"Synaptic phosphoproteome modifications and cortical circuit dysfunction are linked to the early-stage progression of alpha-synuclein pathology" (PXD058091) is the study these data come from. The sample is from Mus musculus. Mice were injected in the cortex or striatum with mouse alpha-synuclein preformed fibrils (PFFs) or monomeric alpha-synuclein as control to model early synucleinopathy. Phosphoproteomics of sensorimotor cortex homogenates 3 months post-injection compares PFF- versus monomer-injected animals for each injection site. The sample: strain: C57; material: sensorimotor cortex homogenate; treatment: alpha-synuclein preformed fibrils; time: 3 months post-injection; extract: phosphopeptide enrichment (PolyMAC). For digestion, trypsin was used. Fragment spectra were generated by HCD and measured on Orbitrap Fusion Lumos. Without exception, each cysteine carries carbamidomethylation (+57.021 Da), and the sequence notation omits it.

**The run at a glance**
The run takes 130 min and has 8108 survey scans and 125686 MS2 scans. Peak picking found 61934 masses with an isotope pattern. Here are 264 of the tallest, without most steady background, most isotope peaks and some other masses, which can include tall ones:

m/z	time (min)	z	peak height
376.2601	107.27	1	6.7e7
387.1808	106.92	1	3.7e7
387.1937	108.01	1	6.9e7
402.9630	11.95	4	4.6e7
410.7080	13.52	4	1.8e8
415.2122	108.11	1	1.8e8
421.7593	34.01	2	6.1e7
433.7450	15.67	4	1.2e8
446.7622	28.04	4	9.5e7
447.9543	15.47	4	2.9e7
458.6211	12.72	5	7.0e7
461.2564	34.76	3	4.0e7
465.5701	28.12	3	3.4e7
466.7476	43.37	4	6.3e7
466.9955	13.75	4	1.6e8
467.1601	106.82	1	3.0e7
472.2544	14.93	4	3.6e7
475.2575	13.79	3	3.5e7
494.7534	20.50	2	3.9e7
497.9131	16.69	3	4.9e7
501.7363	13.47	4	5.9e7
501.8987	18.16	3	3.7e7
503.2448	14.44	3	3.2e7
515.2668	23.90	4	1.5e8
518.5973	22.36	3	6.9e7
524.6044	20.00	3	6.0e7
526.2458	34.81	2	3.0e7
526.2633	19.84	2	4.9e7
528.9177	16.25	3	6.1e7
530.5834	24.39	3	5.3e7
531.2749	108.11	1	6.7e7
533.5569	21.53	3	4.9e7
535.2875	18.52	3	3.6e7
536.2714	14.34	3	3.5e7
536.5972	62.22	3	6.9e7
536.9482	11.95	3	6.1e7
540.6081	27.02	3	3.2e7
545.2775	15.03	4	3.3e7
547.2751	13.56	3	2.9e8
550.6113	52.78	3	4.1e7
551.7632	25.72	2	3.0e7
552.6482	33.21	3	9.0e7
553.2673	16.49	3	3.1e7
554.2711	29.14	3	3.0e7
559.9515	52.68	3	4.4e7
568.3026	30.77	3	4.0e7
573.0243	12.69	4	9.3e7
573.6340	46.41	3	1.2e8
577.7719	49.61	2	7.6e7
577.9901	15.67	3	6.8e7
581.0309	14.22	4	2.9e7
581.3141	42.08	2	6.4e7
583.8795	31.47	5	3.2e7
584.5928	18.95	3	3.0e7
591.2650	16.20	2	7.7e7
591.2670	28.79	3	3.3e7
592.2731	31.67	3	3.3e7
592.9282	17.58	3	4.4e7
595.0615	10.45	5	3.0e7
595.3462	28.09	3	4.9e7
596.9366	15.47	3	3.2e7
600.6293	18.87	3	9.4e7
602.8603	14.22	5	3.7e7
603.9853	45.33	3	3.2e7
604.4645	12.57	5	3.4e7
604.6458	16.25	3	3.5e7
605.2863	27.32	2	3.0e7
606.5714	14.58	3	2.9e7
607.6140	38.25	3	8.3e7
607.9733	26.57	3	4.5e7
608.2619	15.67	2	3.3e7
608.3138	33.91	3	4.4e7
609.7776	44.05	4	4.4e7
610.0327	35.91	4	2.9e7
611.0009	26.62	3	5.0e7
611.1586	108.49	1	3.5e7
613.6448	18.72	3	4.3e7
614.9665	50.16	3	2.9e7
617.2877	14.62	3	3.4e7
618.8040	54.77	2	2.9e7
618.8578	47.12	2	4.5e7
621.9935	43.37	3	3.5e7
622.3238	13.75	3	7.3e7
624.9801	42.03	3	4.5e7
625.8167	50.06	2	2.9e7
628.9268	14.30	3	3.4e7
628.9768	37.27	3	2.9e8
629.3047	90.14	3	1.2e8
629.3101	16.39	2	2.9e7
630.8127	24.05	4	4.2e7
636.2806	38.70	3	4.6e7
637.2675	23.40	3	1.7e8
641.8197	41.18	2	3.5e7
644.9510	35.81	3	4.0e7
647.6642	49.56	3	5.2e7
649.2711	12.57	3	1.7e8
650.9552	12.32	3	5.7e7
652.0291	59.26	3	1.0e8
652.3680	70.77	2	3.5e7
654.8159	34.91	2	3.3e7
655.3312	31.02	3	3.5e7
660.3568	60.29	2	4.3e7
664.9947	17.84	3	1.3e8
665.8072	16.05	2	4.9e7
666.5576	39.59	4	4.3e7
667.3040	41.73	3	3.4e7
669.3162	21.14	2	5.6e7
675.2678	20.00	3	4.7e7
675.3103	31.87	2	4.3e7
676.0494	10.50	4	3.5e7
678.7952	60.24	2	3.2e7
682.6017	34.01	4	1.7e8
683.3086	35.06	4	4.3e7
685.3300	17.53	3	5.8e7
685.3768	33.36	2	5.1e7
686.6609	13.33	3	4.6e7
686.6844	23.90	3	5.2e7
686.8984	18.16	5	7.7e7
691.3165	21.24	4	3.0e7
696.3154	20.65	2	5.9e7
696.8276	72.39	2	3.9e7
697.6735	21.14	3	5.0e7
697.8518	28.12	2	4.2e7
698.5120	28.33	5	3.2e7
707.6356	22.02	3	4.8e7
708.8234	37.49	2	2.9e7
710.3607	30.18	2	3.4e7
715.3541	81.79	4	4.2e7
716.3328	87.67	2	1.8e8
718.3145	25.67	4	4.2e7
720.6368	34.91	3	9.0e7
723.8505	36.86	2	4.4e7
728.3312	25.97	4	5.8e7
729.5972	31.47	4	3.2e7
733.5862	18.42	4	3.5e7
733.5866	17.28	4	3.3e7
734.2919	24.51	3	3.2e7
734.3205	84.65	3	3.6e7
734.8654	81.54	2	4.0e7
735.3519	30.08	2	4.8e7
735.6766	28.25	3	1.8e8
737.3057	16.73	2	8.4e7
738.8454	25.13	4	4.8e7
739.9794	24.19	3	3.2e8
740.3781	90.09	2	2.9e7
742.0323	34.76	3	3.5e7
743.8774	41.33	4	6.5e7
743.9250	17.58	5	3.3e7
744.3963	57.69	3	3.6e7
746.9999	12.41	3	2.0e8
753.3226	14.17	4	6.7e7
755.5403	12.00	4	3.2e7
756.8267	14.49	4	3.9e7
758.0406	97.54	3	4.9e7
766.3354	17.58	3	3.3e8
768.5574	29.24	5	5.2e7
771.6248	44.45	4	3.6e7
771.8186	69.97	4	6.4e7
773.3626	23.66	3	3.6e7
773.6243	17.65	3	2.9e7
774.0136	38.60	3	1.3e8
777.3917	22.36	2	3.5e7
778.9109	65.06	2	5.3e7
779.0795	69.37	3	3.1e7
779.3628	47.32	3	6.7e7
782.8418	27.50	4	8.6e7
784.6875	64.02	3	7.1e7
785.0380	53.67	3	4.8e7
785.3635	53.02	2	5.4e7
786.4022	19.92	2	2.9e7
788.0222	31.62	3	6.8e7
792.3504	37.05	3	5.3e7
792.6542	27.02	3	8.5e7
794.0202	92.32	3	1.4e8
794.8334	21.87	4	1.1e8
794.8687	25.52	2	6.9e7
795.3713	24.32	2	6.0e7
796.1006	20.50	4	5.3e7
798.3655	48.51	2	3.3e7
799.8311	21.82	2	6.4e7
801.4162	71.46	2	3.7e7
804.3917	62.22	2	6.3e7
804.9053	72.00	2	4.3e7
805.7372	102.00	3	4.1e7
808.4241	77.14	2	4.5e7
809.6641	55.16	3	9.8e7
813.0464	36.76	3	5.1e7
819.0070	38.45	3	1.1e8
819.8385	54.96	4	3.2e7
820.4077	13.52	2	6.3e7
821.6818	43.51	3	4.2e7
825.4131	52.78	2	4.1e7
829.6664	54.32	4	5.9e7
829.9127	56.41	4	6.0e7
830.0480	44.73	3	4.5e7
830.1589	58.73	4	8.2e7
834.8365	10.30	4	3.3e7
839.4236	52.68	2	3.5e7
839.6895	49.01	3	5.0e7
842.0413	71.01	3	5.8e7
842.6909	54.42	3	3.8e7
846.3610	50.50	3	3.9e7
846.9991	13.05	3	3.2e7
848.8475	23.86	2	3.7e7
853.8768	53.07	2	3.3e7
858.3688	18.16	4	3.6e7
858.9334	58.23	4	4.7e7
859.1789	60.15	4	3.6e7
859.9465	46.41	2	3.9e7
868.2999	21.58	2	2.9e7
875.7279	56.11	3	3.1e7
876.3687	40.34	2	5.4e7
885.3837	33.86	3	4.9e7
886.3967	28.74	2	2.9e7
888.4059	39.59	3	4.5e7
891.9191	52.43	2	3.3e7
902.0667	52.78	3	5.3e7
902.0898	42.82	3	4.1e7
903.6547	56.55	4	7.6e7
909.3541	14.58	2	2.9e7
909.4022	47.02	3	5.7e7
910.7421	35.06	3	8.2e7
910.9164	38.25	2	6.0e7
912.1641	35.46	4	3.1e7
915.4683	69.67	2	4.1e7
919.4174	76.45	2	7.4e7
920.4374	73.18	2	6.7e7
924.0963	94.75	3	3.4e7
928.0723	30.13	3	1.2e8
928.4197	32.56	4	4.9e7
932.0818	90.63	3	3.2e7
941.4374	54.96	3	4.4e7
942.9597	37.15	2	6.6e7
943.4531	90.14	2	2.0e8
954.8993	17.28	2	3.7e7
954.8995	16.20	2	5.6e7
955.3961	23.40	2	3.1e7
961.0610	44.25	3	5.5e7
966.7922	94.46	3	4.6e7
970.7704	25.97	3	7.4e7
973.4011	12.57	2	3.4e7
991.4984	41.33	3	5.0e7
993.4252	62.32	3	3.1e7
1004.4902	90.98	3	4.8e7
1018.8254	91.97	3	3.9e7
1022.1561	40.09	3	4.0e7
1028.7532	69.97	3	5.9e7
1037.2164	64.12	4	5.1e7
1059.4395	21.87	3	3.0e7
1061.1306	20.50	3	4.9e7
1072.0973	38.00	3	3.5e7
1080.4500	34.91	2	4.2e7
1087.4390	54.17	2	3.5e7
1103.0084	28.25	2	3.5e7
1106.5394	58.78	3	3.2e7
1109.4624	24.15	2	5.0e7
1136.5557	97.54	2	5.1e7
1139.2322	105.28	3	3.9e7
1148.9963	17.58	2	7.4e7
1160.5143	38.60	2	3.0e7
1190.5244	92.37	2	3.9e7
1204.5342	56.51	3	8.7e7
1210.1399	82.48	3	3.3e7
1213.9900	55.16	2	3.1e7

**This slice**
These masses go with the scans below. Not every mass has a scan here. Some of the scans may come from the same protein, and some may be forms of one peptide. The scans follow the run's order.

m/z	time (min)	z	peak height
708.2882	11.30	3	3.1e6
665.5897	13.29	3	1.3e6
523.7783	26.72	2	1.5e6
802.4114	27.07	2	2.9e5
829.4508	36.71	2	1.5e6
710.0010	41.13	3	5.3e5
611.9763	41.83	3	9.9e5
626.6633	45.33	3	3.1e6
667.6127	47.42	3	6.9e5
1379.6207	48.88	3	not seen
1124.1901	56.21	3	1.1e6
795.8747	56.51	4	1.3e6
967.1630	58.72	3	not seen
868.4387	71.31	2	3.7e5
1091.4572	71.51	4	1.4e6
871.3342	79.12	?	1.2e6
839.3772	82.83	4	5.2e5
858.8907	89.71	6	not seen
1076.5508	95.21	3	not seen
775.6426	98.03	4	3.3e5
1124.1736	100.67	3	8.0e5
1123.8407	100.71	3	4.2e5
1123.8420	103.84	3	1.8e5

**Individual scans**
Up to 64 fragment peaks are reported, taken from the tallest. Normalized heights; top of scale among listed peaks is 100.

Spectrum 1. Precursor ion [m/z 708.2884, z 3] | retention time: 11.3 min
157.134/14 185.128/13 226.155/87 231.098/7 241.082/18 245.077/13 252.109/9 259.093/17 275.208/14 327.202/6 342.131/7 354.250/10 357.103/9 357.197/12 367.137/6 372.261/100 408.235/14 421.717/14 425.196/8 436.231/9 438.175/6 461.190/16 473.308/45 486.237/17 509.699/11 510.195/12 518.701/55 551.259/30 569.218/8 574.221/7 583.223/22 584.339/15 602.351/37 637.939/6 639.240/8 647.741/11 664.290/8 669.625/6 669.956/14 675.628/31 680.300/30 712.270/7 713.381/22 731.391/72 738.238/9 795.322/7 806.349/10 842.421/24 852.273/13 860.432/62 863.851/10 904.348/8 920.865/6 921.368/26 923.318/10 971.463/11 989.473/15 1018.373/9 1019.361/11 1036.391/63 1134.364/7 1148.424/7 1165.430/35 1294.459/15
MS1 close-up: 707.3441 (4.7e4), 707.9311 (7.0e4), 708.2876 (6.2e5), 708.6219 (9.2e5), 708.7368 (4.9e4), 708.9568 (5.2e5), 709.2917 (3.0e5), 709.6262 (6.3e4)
ID: LANHDEGS(+79.97)DDEEEETPKK
Match probability: 0.99
Competing matches: none close
From: Coiled-coil and C2 domain-containing protein 1A (Cc2d1a, Q8K1A6)
Explained peaks: a_2 at 157.134, b_2 at 185.128, PK internal at 226.155, ET internal at 231.098, EE-H2O internal at 241.082, DE internal at 245.077, NH internal at 252.109, EE internal at 259.093, y_2 at 275.208, TPK internal at 327.202, y_3-H2O at 354.250, y_6-H2O++ at 357.197, NHD internal at 367.137, y_3 at 372.261, a_4 at 408.235, y_7-H2O++ at 421.717, b_4 at 436.231, ANHD internal at 438.175, b_9-H3PO4++ at 461.190, y_4 at 473.308, y_8-H2O++ at 486.237, b_10-H3PO4++ at 518.701, b_5 at 551.259, b_11-H3PO4++ at 583.223, y_5-H2O at 584.339, y_5 at 602.351, b_12-H3PO4++ at 647.741, prec-H3PO4+++ at 675.628, b_6 at 680.300, b_13-H3PO4++ at 712.270, y_6-H2O at 713.381, y_6 at 731.391, y_14-H3PO4++ at 795.322, b_8-H3PO4 at 806.349, y_7-H2O at 842.421, y_7 at 860.432, y_15-H3PO4++ at 863.851, b_9-H3PO4 at 921.368, y_8-H2O at 971.463, y_8 at 989.473, b_10-H3PO4 at 1036.391, b_10 at 1134.364, b_11-H3PO4 at 1165.430

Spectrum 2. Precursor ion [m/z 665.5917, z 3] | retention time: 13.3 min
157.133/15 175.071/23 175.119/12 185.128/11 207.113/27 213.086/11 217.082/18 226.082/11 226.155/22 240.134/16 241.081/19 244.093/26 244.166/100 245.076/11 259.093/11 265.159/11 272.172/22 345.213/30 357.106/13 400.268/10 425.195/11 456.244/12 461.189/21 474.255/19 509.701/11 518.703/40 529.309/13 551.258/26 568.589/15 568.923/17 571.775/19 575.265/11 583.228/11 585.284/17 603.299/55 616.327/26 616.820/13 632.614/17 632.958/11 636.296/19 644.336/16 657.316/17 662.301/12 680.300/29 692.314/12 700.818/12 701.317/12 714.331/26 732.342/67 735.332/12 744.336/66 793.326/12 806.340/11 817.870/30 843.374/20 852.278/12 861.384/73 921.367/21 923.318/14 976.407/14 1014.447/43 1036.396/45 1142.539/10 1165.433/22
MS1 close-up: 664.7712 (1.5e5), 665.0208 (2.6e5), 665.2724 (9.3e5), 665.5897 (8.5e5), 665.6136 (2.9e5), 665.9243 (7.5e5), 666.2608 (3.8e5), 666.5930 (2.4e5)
Compared with scan 1, this peptide measures about 128.09 Da lighter. The peaks in common include that scan's b_2, b_5 and b_6. Shifted by that mass: scan 1's y_3 to 244.166 (y_2 here), y_4 to 345.213 (y_3 here), y_5 to 474.255 (y_4 here), y_6 to 603.299 (y_5 here), y_7 to 732.342 (y_6 here).
ID: LANHDEGS(+79.97)DDEEEETPK
Match probability: 0.99
Competing matches: none close
From: Coiled-coil and C2 domain-containing protein 1A (Cc2d1a, Q8K1A6)
Explained peaks: a_2 at 157.133, b_2 at 185.128, DE-CO internal at 217.082, y_2-H2O at 226.155, EE-H2O internal at 241.081, y_2 at 244.166, DE internal at 245.076, EE internal at 259.093, y_3 at 345.213, y_4-H2O at 456.244, b_9-H3PO4++ at 461.189, y_4 at 474.255, b_10-H3PO4++ at 518.703, b_5 at 551.258, b_11-H3PO4++ at 583.228, y_5-H2O at 585.284, y_5 at 603.299, b_6 at 680.300, y_6-H2O at 714.331, y_6 at 732.342, b_8-H3PO4 at 806.340, y_7-H2O at 843.374, y_7 at 861.384, b_9-H3PO4 at 921.367, y_8 at 976.407, b_10-H3PO4 at 1036.396, b_11-H3PO4 at 1165.433

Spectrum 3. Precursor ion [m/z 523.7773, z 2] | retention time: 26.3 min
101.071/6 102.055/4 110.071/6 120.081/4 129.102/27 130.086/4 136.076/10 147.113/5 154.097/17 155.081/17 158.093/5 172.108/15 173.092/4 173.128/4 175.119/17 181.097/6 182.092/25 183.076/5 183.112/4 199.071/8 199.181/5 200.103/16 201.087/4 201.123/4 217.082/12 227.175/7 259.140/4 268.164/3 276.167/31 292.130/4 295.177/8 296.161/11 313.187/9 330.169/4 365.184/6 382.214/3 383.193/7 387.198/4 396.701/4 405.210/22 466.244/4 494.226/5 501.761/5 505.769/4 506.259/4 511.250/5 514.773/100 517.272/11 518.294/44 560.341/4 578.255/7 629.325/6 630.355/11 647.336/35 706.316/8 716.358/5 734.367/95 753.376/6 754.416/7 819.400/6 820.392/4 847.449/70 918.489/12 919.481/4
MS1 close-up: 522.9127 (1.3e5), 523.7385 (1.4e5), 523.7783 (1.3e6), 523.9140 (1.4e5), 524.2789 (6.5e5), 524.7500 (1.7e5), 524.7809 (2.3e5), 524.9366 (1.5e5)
ID: QALSEIETR
Match probability: 0.99
Competing matches: none close
From: Syntaxin-1A (Stx1a, O35526)
Explained peaks: a_1 at 101.071, imm. E at 102.055, y_1-NH3 at 158.093, a_2 at 172.108, LS-CO internal at 173.128, y_1 at 175.119, b_2-H2O at 182.092, b_2-NH3 at 183.076, LS-H2O internal at 183.112, SE-H2O internal at 199.071, b_2 at 200.103, LS internal at 201.123, SE internal at 217.082, y_2-NH3 at 259.140, y_2 at 276.167, b_3-H2O at 295.177, b_3-NH3 at 296.161, b_3 at 313.187, b_4-NH3 at 383.193, y_3-H2O at 387.198, y_3 at 405.210, b_5-H2O at 511.250, prec-H2O++ at 514.773, y_4 at 518.294, y_5-H2O at 629.325, y_5 at 647.336, y_6-H2O at 716.358, y_6 at 734.367, b_7-H2O at 753.376, y_7 at 847.449, y_8 at 918.489

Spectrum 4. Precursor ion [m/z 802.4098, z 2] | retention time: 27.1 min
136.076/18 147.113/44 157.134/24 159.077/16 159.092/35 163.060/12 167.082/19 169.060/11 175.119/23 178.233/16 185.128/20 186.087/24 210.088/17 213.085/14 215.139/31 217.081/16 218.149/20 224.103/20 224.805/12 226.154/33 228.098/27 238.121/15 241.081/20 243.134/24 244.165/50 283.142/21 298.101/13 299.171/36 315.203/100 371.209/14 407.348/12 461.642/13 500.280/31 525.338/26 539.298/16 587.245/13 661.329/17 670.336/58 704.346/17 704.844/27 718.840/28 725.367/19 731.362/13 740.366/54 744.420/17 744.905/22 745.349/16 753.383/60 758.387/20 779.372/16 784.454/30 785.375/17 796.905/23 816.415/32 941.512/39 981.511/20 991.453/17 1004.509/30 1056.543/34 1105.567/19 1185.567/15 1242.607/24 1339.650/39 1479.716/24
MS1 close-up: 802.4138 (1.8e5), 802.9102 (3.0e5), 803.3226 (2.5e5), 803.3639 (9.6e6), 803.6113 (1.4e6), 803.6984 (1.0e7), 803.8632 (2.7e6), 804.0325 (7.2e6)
ID: ALNAETPKSS(+79.97)PLPAK
Match probability: 0.65
Competing matches: ALNAETPKS(+79.97)SPLPAK (prob. 0.30)
The fragments leave the site open.
From: 7SK snRNA methylphosphate capping enzyme (Mepce, Q8K3A9)
Explained peaks under the best match: y_1 at 147.113, a_2 at 157.134, b_2 at 185.128, y_2 at 218.149, b_3 at 299.171, y_3 at 315.203, y_5 at 525.338, y_7 at 779.372, b_10-H3PO4 at 981.511, y_9 at 1004.509, y_10 at 1105.567

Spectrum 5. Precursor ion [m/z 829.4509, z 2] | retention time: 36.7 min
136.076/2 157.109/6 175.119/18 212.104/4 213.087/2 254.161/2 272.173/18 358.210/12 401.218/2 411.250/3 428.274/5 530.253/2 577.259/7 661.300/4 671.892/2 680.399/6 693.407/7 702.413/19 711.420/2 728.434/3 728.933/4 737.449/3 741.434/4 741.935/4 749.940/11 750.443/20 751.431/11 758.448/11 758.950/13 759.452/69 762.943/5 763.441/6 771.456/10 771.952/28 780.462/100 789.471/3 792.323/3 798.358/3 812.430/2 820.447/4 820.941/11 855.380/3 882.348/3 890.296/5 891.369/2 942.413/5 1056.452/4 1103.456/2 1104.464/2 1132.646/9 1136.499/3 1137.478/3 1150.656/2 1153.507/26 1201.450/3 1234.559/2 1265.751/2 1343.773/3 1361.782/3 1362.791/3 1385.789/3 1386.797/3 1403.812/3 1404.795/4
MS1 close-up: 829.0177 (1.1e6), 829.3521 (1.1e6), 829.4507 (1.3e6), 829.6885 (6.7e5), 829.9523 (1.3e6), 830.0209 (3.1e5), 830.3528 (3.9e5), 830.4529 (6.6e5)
ID: GSVGAEAPGRPPGPRPR
Match probability: 0.40
Competing matches: RGGGGTDLGPPAPPRPR (prob. 0.20)
More than one peptide fits the precursor and some of the fragments.
Explained peaks under the best match: y_1-H2O at 157.109, y_1 at 175.119, y_2-H2O at 254.161, y_2 at 272.173, y_3-NH3 at 411.250, y_3 at 428.274, prec-H2O++ at 820.447, prec-NH3++ at 820.941

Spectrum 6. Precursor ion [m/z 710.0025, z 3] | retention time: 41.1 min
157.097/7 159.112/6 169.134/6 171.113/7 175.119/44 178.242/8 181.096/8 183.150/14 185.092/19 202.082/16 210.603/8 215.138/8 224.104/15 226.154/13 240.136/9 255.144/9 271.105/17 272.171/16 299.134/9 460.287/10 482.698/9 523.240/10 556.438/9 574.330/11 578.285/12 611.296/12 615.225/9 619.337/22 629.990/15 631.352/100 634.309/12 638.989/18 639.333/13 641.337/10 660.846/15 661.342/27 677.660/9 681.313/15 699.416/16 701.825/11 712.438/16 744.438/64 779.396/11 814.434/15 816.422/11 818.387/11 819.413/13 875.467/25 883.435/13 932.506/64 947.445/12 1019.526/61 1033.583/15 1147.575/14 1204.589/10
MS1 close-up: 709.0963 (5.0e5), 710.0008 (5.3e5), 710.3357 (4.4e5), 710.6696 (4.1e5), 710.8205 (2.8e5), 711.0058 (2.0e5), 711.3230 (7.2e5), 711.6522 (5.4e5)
ID: SNS(+79.97)LDKQQQSGMLGNSVVR
Match probability: 0.90
Competing matches: S(+79.97)NSLDKQQQSGMLGNSVVR (prob. 0.05)
The fragments leave the site open.
From: Dedicator of cytokinesis protein 9 (Dock9, Q8BIK4)
Explained peaks under the best match: LG internal at 171.113, y_1 at 175.119, b_2 at 202.082, b_3-H3PO4 at 271.105, y_4 at 460.287, b_8-NH3++ at 482.698, y_5 at 574.330, y_6 at 631.352, y_7 at 744.438, y_8 at 875.467, b_8-H3PO4 at 883.435, y_9 at 932.506, y_10 at 1019.526, y_11 at 1147.575

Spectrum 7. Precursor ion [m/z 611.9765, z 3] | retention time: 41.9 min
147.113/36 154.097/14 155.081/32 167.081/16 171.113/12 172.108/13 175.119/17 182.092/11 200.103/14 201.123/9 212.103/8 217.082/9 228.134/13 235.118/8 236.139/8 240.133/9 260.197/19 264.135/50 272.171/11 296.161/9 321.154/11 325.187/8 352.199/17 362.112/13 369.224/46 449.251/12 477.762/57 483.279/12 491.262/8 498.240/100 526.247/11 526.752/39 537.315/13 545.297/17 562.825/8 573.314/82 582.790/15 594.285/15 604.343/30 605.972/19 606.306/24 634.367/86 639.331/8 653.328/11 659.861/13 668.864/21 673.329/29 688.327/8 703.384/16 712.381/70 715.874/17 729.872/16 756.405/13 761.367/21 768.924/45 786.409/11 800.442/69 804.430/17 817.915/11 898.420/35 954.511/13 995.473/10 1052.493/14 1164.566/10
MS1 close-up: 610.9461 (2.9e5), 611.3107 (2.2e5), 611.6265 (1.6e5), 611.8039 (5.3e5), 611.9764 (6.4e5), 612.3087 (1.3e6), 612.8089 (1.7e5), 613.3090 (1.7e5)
ID: QALSEIETRHS(+79.97)EIIK
Match probability: 0.75
Competing matches: QALSEIET(+79.97)RHSEIIK (prob. 0.25)
The fragments leave the site open.
From: Syntaxin-1A (Stx1a, O35526)
Explained peaks under the best match: y_1 at 147.113, a_2 at 172.108, b_2-H2O at 182.092, b_2 at 200.103, y_2 at 260.197, b_3-NH3 at 296.161, y_8-H3PO4++ at 483.279, y_10-H3PO4++ at 604.343, prec-H2O+++ at 605.972, prec-NH3+++ at 606.306, y_10++ at 653.328, y_11-H3PO4++ at 668.864, y_12-H3PO4++ at 712.381, y_12++ at 761.367, y_13-H3PO4++ at 768.924, y_14-H3PO4++ at 804.430, y_13++ at 817.915

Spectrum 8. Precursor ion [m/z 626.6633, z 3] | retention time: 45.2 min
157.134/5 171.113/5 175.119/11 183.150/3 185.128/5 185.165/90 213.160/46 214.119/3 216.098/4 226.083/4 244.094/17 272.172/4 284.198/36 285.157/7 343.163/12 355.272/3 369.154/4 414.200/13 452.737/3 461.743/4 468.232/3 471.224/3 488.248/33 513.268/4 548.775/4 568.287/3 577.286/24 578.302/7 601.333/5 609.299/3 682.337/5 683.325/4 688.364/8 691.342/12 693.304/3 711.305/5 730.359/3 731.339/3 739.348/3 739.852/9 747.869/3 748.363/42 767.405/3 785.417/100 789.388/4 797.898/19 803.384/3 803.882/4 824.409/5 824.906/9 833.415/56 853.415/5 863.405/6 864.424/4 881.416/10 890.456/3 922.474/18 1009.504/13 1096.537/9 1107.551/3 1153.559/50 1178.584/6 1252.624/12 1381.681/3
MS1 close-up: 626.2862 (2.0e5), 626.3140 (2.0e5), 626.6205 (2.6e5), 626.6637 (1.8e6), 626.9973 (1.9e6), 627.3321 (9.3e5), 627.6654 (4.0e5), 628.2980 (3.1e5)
ID: VIAVNEVGSSHPSLPSER
Match probability: 0.99
Competing matches: none close
From: Neurofascin (Nfasc, Q810U3)
Explained peaks: IA-CO internal at 157.134, AV internal at 171.113, y_1 at 175.119, IA internal at 185.128, a_2 at 185.165, b_2 at 213.160, VN internal at 214.119, NE-CO internal at 216.098, NE-H2O internal at 226.083, NE internal at 244.094, b_3 at 284.198, AVN internal at 285.157, VNE internal at 343.163, GSSH internal at 369.154, AVNE internal at 414.200, y_8-H2O++ at 452.737, y_8++ at 461.743, y_4-NH3 at 471.224, y_4 at 488.248, y_10++ at 548.775, y_11++ at 577.286, y_5 at 601.333, y_13-H2O++ at 682.337, y_6 at 688.364, y_13++ at 691.342, y_14-NH3++ at 739.852, y_14++ at 748.363, y_7-H2O at 767.405, y_7 at 785.417, y_15-NH3++ at 789.388, y_15++ at 797.898, y_16-H2O++ at 824.409, y_16-NH3++ at 824.906, y_16++ at 833.415, y_8 at 922.474, y_9 at 1009.504, y_10 at 1096.537, y_11 at 1153.559, y_12 at 1252.624, y_13 at 1381.681

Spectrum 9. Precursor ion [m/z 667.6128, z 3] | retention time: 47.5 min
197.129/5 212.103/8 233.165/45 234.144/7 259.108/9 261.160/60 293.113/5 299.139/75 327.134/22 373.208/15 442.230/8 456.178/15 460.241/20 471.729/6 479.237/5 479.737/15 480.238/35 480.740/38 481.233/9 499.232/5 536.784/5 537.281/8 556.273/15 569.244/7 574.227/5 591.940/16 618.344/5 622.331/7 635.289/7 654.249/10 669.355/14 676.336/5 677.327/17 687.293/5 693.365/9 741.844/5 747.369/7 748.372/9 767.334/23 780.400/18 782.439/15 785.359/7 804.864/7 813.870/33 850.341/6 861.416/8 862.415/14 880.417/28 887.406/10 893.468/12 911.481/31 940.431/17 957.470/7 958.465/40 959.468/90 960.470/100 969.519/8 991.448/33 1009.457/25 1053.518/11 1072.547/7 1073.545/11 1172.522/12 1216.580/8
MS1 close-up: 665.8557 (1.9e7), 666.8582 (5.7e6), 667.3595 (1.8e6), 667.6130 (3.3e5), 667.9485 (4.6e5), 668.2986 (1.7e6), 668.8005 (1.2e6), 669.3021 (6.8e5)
ID: unknown

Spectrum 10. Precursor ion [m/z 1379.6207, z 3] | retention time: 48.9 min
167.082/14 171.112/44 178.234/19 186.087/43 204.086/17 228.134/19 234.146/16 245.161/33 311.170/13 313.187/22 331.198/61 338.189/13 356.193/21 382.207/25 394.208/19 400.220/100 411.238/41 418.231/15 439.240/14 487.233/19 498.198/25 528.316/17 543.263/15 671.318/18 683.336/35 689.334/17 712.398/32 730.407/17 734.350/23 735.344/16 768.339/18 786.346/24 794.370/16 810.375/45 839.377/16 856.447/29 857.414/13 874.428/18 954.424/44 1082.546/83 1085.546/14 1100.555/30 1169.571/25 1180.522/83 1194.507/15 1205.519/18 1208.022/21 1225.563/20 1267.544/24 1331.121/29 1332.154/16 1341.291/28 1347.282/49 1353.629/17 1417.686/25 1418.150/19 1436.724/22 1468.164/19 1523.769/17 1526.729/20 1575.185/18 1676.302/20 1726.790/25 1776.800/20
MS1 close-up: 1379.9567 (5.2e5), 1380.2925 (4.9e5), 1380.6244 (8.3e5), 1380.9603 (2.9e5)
ID: unidentified

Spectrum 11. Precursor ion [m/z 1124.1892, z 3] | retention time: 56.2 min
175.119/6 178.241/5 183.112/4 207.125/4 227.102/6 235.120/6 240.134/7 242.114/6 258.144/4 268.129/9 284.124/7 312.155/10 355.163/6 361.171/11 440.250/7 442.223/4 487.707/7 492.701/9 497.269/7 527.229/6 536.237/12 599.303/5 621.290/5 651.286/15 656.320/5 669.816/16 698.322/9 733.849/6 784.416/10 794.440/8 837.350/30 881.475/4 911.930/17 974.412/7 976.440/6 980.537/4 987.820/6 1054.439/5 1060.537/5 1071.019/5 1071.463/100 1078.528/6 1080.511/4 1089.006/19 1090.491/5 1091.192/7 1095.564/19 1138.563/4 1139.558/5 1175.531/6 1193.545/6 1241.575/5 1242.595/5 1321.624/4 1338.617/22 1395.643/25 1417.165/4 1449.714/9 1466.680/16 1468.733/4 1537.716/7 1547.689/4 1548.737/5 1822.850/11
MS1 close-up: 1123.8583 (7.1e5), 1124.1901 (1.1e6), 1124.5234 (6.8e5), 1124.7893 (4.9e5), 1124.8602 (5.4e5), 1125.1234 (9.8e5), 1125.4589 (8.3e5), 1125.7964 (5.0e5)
ID: S(+79.97)LEKGPSLSVDPEGAPSTAAGPGLPHGEGSTACR isolated at M+1
Match probability: 0.65
Competing matches: SLEKGPS(+79.97)LSVDPEGAPSTAAGPGLPHGEGSTACR isolated at M+1 (prob. 0.20); SLEKGPSLS(+79.97)VDPEGAPSTAAGPGLPHGEGSTACR isolated at M+1 (prob. 0.15)
The fragments leave the site open.
From: Voltage-dependent N-type calcium channel subunit alpha-1B (Cacna1b, O55017)
Explained peaks under the best match: y_1 at 175.119, b_2-H3PO4 at 183.112, PH-CO internal at 207.125, PE internal at 227.102, PH internal at 235.120, EK-H2O internal at 240.134, GPS internal at 242.114, EK internal at 258.144, PEG internal at 284.124, b_3-H3PO4 at 312.155, PEGA internal at 355.163, b_4-H3PO4 at 440.250, y_9++ at 487.707, b_5-H3PO4 at 497.269, y_10-H2O++ at 527.229, y_10++ at 536.237, PSLSVD internal at 599.303, y_12++ at 621.290, y_6 at 651.286, y_13++ at 669.816, y_14++ at 698.322, y_15++ at 733.849, b_8-H3PO4 at 794.440, y_8 at 837.350, b_9-H3PO4 at 881.475, y_19++ at 911.930, y_9 at 974.412, b_10-H3PO4 at 980.537, y_10-NH3 at 1054.439, y_10 at 1071.463, b_10 at 1078.528, y_23++ at 1089.006, prec-H3PO4+++ at 1091.192, b_11-H3PO4 at 1095.564, b_11-H2O at 1175.531, b_11 at 1193.545, y_12 at 1241.575, y_13 at 1338.617, y_14 at 1395.643, b_15-H3PO4 at 1449.714, y_15 at 1466.680, y_16 at 1537.716, b_15 at 1547.689, y_19 at 1822.850

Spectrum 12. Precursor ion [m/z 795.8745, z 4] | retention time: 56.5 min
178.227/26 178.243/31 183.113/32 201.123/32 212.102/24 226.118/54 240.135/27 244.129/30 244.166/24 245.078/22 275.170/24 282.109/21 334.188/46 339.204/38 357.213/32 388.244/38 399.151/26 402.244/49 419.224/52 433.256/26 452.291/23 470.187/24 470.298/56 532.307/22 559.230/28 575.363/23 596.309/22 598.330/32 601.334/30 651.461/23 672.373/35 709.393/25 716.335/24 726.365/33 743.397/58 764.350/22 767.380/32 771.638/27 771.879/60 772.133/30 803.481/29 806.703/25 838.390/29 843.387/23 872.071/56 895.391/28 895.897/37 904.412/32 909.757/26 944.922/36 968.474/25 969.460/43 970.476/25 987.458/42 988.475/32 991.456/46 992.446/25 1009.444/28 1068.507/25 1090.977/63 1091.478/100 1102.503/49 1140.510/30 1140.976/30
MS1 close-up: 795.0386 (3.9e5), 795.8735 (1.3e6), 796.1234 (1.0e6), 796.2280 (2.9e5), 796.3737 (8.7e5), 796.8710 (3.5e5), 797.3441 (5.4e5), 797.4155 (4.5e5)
ID: LDKLPVHVYEVDEEADKDEDAAS(+79.97)LGSQK
Match probability: 0.99
Competing matches: none close
From: Dedicator of cytokinesis protein 9 (Dock9, Q8BIK4)
Explained peaks: a_2 at 201.123, y_2 at 275.170, PVH internal at 334.188, b_3-H2O at 339.204, b_3 at 357.213, b_7++ at 402.244, y_4 at 419.224, PVHV internal at 433.256, b_4-H2O at 452.291, y_9-NH3++ at 470.187, b_4 at 470.298, y_5 at 532.307, y_6-H3PO4 at 601.334, y_7-H3PO4 at 672.373, y_8-H3PO4 at 743.397, b_7 at 803.481, y_17-H3PO4++ at 895.391, y_17-H3PO4++ isotope at 895.897, y_24+++ at 904.412, y_18-H3PO4++ at 944.922, y_10-H3PO4 at 987.458, y_19-H3PO4++ at 1009.444, y_20-H3PO4++ at 1090.977, y_20-H3PO4++ isotope at 1091.478, y_11-H3PO4 at 1102.503, y_21-H3PO4++ at 1140.510

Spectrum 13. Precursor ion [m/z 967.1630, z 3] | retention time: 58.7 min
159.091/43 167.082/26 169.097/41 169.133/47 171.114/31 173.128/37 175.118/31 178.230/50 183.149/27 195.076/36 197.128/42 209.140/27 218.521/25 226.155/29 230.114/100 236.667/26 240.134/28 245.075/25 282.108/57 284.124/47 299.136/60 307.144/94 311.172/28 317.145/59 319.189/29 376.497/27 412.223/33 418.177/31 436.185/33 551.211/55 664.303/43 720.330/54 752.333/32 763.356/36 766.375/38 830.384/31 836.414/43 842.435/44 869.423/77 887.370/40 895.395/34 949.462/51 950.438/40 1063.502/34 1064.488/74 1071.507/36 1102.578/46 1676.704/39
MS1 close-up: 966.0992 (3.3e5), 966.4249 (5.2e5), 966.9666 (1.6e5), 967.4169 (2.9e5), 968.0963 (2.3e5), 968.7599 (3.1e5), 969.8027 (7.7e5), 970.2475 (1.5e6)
ID: no reliable match

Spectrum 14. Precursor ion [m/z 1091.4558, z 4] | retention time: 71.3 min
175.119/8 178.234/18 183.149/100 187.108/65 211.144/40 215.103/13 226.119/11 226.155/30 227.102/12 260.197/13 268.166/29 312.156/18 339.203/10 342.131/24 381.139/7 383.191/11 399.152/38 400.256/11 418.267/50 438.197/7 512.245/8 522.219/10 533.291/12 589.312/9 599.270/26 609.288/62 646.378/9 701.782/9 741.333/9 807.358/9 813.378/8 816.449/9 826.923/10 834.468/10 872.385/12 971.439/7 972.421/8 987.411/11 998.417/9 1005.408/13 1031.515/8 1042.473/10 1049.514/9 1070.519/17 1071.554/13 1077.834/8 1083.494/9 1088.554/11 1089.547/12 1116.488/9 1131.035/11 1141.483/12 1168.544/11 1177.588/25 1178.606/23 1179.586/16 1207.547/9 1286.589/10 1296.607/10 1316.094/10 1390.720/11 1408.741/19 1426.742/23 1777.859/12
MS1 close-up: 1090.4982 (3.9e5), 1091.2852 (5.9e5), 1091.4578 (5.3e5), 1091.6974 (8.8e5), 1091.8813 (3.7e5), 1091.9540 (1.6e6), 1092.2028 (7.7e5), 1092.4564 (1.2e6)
ID: DVPLGPEDPKEEDGS(+79.97)FDYS(+79.97)DEDNKPLQGSQTS(+79.97)LDGTIK
Match probability: 0.35
Competing matches: DVPLGPEDPKEEDGS(+79.97)FDY(+79.97)SDEDNKPLQGSQTS(+79.97)LDGTIK (prob. 0.15); DVPLGPEDPKEEDGSFDY(+79.97)S(+79.97)DEDNKPLQGSQTS(+79.97)LDGTIK (prob. 0.15)
The fragments leave the site open.
From: Neurofascin (Nfasc, Q810U3), if the peptide is right
Explained peaks under the best match: a_2 at 187.108, b_2 at 215.103, y_2 at 260.197, PLG internal at 268.166, b_3 at 312.156, PLQ internal at 339.203, PED internal at 342.131, GPED internal at 399.152, y_4-H2O at 400.256, y_4 at 418.267, y_5 at 533.291, PKEED internal at 599.270, PLGPED internal at 609.288, y_6 at 646.378, y_7 at 813.378, y_8-H3PO4 at 816.449, y_15++ at 826.923, b_10-NH3 at 1031.515, y_11-H3PO4 at 1088.554

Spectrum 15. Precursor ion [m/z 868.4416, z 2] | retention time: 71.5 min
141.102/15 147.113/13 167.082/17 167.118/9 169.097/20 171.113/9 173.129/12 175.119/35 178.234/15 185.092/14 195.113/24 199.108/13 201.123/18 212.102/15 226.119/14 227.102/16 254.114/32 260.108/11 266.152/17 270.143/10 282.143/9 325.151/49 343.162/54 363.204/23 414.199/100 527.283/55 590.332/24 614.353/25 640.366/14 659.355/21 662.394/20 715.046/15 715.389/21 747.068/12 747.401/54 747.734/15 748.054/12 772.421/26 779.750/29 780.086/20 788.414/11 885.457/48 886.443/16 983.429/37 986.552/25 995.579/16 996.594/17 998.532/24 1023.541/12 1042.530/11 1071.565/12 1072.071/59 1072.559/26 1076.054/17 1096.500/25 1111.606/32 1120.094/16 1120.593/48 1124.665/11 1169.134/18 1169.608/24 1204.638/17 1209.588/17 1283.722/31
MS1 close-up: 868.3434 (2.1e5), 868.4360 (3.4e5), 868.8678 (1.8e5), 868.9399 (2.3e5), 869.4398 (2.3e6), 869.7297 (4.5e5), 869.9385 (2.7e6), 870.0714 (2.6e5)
ID: (+42.01)-AASAALILPES(+79.97)PSMKK
Match probability: 0.95
Competing matches: none close
From: COMM domain-containing protein 10 (Commd10, Q8JZY2)
Explained peaks: y_1 at 147.113, b_2-H2O at 167.082, b_2 at 185.092, b_3-H2O at 254.114, b_4-H2O at 325.151, b_4 at 343.162, b_5 at 414.199, b_6 at 527.283, y_5 at 590.332, b_7 at 640.366, y_6-H3PO4 at 659.355, y_8-H3PO4 at 885.457, y_8 at 983.429, y_9-H3PO4 at 998.532, y_9 at 1096.500, y_10-H3PO4 at 1111.606, y_10 at 1209.588

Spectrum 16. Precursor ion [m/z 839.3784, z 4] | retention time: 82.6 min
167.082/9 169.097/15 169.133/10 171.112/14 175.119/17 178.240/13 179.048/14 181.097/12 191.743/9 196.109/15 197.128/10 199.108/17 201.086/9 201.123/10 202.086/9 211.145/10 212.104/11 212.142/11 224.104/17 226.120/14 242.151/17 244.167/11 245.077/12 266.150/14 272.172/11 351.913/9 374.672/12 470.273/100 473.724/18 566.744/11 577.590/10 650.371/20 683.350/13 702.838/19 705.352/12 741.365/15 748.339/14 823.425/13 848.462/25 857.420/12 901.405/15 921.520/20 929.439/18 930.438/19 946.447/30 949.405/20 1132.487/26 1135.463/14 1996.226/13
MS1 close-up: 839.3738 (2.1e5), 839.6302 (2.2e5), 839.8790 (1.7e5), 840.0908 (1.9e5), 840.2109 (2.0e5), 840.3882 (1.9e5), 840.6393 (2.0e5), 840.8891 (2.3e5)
ID: S(+79.97)PGAFDMSGVGGSLAESVGSPPPAATPTPT(+79.97)PPTR isolated at M+1
Match probability: 0.35
Competing matches: SPGAFDMSGVGGS(+79.97)LAESVGSPPPAATPTPT(+79.97)PPTR isolated at M+1 (prob. 0.10); SPGAFDMSGVGGSLAESVGS(+79.97)PPPAATPTPT(+79.97)PPTR isolated at M+1 (prob. 0.10)
The fragments leave the site open.
From: Epsin-1 (Epn1, Q80VP1), if the peptide is right
Explained peaks under the best match: b_2-H3PO4 at 167.082, y_1 at 175.119, b_3-H3PO4 at 224.104, PGA internal at 226.120, PPA internal at 266.150, y_6++ at 374.672, y_4 at 470.273, y_8++ at 473.724, y_6-H3PO4 at 650.371, y_6 at 748.339, y_8-H3PO4 at 848.462, y_8 at 946.447, b_13-H3PO4 at 1132.487

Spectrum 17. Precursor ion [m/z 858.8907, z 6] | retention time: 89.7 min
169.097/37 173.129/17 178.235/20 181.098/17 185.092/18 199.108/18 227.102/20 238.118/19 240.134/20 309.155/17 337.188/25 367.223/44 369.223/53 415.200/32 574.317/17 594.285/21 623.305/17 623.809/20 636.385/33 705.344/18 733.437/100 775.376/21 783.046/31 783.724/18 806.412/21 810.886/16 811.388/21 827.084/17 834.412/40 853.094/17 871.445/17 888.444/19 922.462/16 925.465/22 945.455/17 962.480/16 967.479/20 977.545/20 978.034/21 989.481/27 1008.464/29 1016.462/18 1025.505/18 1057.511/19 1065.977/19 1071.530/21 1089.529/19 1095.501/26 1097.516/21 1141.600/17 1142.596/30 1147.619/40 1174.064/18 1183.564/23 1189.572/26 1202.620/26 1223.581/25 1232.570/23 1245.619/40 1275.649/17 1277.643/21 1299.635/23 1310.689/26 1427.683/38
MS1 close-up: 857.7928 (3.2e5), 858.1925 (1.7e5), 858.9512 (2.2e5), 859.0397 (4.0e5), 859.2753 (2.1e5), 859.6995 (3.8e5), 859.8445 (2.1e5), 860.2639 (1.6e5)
ID: not identified

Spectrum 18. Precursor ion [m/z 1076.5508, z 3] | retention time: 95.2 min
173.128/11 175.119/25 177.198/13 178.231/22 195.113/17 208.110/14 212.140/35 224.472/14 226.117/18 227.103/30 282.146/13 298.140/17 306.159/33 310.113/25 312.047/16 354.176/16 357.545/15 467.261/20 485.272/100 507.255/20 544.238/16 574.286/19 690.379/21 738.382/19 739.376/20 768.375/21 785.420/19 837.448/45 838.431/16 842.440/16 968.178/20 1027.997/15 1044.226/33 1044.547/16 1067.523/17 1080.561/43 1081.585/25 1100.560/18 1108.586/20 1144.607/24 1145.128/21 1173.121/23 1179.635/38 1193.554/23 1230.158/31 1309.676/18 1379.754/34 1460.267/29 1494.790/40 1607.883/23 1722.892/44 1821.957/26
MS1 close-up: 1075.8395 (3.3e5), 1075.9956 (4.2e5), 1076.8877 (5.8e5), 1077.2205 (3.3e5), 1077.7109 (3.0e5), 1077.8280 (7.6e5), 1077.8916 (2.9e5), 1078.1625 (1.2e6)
ID: KT(+79.97)PESFLGPNAALVDLDSLVSRPGPTPPGSK
Match probability: 0.80
Competing matches: KTPES(+79.97)FLGPNAALVDLDSLVSRPGPTPPGSK (prob. 0.10)
The fragments leave the site open.
From: Epsin-1 (Epn1, Q80VP1)
Explained peaks under the best match: PP internal at 195.113, b_2-H3PO4 at 212.140, PE internal at 227.103, b_2 at 310.113, PNAA internal at 354.176, y_5-H2O at 467.261, y_5 at 485.272, PESFL internal at 574.286, y_14++ at 690.379, y_15-NH3++ at 739.376, b_7-H3PO4 at 785.420, y_9 at 837.448, b_8-H3PO4 at 842.440, y_11 at 1080.561, y_23++ at 1144.607, y_24++ at 1173.121, y_12 at 1179.635, y_14 at 1379.754, y_15 at 1494.790, y_16 at 1607.883, y_17 at 1722.892, y_18 at 1821.957

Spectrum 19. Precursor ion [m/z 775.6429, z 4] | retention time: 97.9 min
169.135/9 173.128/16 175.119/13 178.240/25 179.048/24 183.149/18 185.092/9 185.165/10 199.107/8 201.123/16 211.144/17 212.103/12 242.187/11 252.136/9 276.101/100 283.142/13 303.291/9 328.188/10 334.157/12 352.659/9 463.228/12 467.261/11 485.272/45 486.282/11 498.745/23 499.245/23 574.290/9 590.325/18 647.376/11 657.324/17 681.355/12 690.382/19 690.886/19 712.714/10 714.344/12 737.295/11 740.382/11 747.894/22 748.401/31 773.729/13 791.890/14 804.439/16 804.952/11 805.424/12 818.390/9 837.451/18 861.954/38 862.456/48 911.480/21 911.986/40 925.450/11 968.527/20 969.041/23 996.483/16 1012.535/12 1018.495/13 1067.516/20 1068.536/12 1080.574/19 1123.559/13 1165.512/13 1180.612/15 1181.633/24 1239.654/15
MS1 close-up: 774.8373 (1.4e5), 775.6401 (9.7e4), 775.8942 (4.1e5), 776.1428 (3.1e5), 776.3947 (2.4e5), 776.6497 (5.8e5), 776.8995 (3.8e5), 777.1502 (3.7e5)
ID: TPES(+79.97)FLGPNAALVDLDSLVSRPGPTPPGSK
Match probability: 0.70
Competing matches: T(+79.97)PESFLGPNAALVDLDSLVSRPGPTPPGSK (prob. 0.25)
The fragments leave the site open.
From: Epsin-1 (Epn1, Q80VP1)
Explained peaks under the best match: b_2 at 199.107, LVD internal at 328.188, y_5-H2O at 467.261, y_5 at 485.272, y_12++ at 590.325, b_6-H3PO4 at 657.324, y_14++ at 690.382, y_14++ isotope at 690.886, b_7-H3PO4 at 714.344, b_6-H2O at 737.295, y_8 at 740.382, y_15++ at 747.894, y_15++ isotope at 748.401, y_16++ at 804.439, y_9 at 837.451, y_17++ at 861.954, y_17++ isotope at 862.456, y_18++ at 911.480, y_18++ isotope at 911.986, b_9-H3PO4 at 925.450, b_10-H3PO4 at 996.483, b_11-H3PO4 at 1067.516, y_11 at 1080.574, b_12-H3PO4 at 1180.612

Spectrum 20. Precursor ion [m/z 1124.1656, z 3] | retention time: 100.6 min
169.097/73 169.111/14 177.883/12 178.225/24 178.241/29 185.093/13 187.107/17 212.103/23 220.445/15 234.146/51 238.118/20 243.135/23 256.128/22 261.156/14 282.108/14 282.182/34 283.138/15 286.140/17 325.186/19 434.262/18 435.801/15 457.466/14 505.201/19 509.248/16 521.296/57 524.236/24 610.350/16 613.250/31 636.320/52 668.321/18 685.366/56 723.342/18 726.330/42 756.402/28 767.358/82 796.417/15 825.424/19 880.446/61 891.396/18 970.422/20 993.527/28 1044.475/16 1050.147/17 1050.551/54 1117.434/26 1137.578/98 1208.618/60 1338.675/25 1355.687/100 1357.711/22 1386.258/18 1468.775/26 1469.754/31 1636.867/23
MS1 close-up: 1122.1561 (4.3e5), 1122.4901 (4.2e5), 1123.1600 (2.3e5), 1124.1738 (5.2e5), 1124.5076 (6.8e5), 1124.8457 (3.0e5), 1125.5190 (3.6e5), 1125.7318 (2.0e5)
ID: TTTSEELEDM(+15.99)LES(+79.97)GN(+0.98)PAIFASGIIMDSSISK
Match probability: 0.65
Competing matches: TTTSEELEDM(+15.99)LES(+79.97)GNPAIFASGIIMDSSISK isolated at M+1 (prob. 0.15)
The 1 Da shift has two readings: isotope or deamidation.
From: Syntaxin-1A (Stx1a, O35526), if the peptide is right
Explained peaks under the best match: PA internal at 169.097, b_2-H2O at 185.093, y_2 at 234.146, EL internal at 243.135, PAI internal at 282.182, b_3-H2O at 286.140, y_4 at 434.262, LEDM(+15.99) internal at 505.201, y_5 at 521.296, y_6 at 636.320, y_7 at 767.358, y_8 at 880.446, b_8 at 891.396, y_9 at 993.527, y_20-NH3++ at 1044.475, y_10 at 1050.551, y_11 at 1137.578, y_12 at 1208.618, y_13-NH3 at 1338.675, y_13 at 1355.687, y_14 at 1468.775, y_16 at 1636.867

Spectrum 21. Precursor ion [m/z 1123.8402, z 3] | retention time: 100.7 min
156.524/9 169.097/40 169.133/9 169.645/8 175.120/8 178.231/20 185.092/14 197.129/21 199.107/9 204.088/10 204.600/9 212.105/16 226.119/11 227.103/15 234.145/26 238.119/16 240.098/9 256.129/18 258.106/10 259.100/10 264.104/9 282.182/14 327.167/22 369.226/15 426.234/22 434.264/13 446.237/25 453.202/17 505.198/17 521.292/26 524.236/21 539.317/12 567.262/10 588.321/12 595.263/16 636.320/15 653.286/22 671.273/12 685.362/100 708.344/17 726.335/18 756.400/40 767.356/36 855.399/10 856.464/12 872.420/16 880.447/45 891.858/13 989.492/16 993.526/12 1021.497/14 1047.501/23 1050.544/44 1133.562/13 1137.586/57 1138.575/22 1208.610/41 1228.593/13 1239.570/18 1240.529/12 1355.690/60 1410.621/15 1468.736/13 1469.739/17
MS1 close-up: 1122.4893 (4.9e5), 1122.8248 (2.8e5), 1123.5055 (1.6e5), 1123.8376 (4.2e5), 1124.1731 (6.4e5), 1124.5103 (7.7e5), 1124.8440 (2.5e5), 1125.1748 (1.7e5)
ID: T(+79.97)TTSEELEDM(+15.99)LESGNPAIFASGIIMDSSISK
Match probability: 0.40
Competing matches: TT(+79.97)TSEELEDM(+15.99)LESGNPAIFASGIIMDSSISK (prob. 0.20); TTTS(+79.97)EELEDM(+15.99)LESGNPAIFASGIIMDSSISK (prob. 0.15); TTT(+79.97)SEELEDM(+15.99)LESGNPAIFASGIIMDSSISK (prob. 0.05)
The fragments leave the site open.
From: Syntaxin-1A (Stx1a, O35526)
Explained peaks under the best match: b_2-H3PO4 at 185.092, y_2 at 234.145, PAI internal at 282.182, y_4 at 434.264, LEDM(+15.99) internal at 505.198, y_5 at 521.292, y_6 at 636.320, y_7 at 767.356, y_8 at 880.447, y_9 at 993.526, y_10 at 1050.544, y_22-H2O++ at 1133.562, y_11 at 1137.586, y_12 at 1208.610, y_13 at 1355.690

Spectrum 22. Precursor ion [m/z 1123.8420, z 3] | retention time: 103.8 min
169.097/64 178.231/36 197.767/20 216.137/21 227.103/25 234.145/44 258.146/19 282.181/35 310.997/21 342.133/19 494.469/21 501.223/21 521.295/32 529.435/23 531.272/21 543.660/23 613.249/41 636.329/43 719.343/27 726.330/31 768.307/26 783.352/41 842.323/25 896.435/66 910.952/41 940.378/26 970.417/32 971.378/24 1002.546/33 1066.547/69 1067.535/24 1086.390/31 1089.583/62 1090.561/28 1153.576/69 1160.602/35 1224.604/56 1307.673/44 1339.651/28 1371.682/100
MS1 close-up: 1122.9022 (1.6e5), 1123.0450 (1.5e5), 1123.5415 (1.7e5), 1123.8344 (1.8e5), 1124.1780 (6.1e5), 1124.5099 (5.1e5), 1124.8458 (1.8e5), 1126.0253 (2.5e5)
ID: TTTS(+79.97)EELEDMLESGNPAIFASGIIM(+15.99)DSSISK
Match probability: 0.40
Competing matches: T(+79.97)TTSEELEDMLESGNPAIFASGIIM(+15.99)DSSISK (prob. 0.15); TTT(+79.97)SEELEDMLESGNPAIFASGIIM(+15.99)DSSISK (prob. 0.15); TT(+79.97)TSEELEDMLESGNPAIFASGIIM(+15.99)DSSISK (prob. 0.15)
The fragments leave the site open.
From: Syntaxin-1A (Stx1a, O35526)
Explained peaks under the best match: PA internal at 169.097, y_2-H2O at 216.137, y_2 at 234.145, SGI internal at 258.146, PAI internal at 282.181, EELE internal at 501.223, y_5 at 521.295, y_6 at 636.329, y_7 at 783.352, b_7 at 842.323, y_8 at 896.435, b_8 at 971.378, y_10-CH4SO at 1002.546, y_10 at 1066.547, b_9 at 1086.390, y_11-CH4SO at 1089.583, y_11 at 1153.576, y_12 at 1224.604, y_13 at 1371.682

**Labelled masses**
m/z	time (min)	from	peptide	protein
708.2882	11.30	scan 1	LANHDEGS(+79.97)DDEEEETPKK	Cc2d1a
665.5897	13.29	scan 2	LANHDEGS(+79.97)DDEEEETPK	Cc2d1a
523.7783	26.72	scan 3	QALSEIETR	Stx1a
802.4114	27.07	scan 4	ALNAETPKSS(+79.97)PLPAK (site uncertain)	Mepce
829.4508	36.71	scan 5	GSVGAEAPGRPPGPRPR (only a guess)	-
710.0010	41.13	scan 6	SNS(+79.97)LDKQQQSGMLGNSVVR (site uncertain)	Dock9
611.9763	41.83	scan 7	QALSEIETRHS(+79.97)EIIK (site uncertain)	Stx1a
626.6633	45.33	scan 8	VIAVNEVGSSHPSLPSER	Nfasc
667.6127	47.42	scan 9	unknown	-
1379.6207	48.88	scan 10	unknown	-
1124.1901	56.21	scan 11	S(+79.97)LEKGPSLSVDPEGAPSTAAGPGLPHGEGSTACR isolated at M+1 (site uncertain)	Cacna1b
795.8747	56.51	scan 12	LDKLPVHVYEVDEEADKDEDAAS(+79.97)LGSQK	Dock9
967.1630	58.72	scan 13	unknown	-
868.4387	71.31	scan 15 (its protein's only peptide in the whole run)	(+42.01)-AASAALILPES(+79.97)PSMKK	Commd10 (rests on one peptide)
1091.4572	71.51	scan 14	DVPLGPEDPKEEDGS(+79.97)FDYS(+79.97)DEDNKPLQGSQTS(+79.97)LDGTIK (only a guess)	Nfasc, if the peptide is right
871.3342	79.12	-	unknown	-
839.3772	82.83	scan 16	S(+79.97)PGAFDMSGVGGSLAESVGSPPPAATPTPT(+79.97)PPTR isolated at M+1 (only a guess)	Epn1, if the peptide is right
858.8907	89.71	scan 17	unknown	-
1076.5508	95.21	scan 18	KT(+79.97)PESFLGPNAALVDLDSLVSRPGPTPPGSK (site uncertain)	Epn1
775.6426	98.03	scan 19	TPES(+79.97)FLGPNAALVDLDSLVSRPGPTPPGSK (site uncertain)	Epn1
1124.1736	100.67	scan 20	TTTSEELEDM(+15.99)LES(+79.97)GN(+0.98)PAIFASGIIMDSSISK (uncertain)	Stx1a, if the peptide is right
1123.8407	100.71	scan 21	T(+79.97)TTSEELEDM(+15.99)LESGNPAIFASGIIMDSSISK (site uncertain)	Stx1a
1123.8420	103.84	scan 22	TTTS(+79.97)EELEDMLESGNPAIFASGIIM(+15.99)DSSISK (site uncertain)	Stx1a

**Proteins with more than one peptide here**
- Scans 1 and 2: 2 peptides of Coiled-coil and C2 domain-containing protein 1A (Cc2d1a, Q8K1A6). These scans cover residues 428-445 of its 943 residues.
- Scans 3, 7, 21 and 22: 3 peptides of Syntaxin-1A (Stx1a, O35526). These scans cover residues 159-204 of its 288 residues. Scan 20 may belong here too.
- Scans 6 and 12: 2 peptides of Dedicator of cytokinesis protein 9 (Dock9, Q8BIK4). These scans cover residues 156-183 and 1282-1300 of its 2055 residues.
- Scans 18 and 19: 2 peptides of Epsin-1 (Epn1, Q80VP1). These scans cover residues 468-498 of its 575 residues. Scan 16 may belong here too.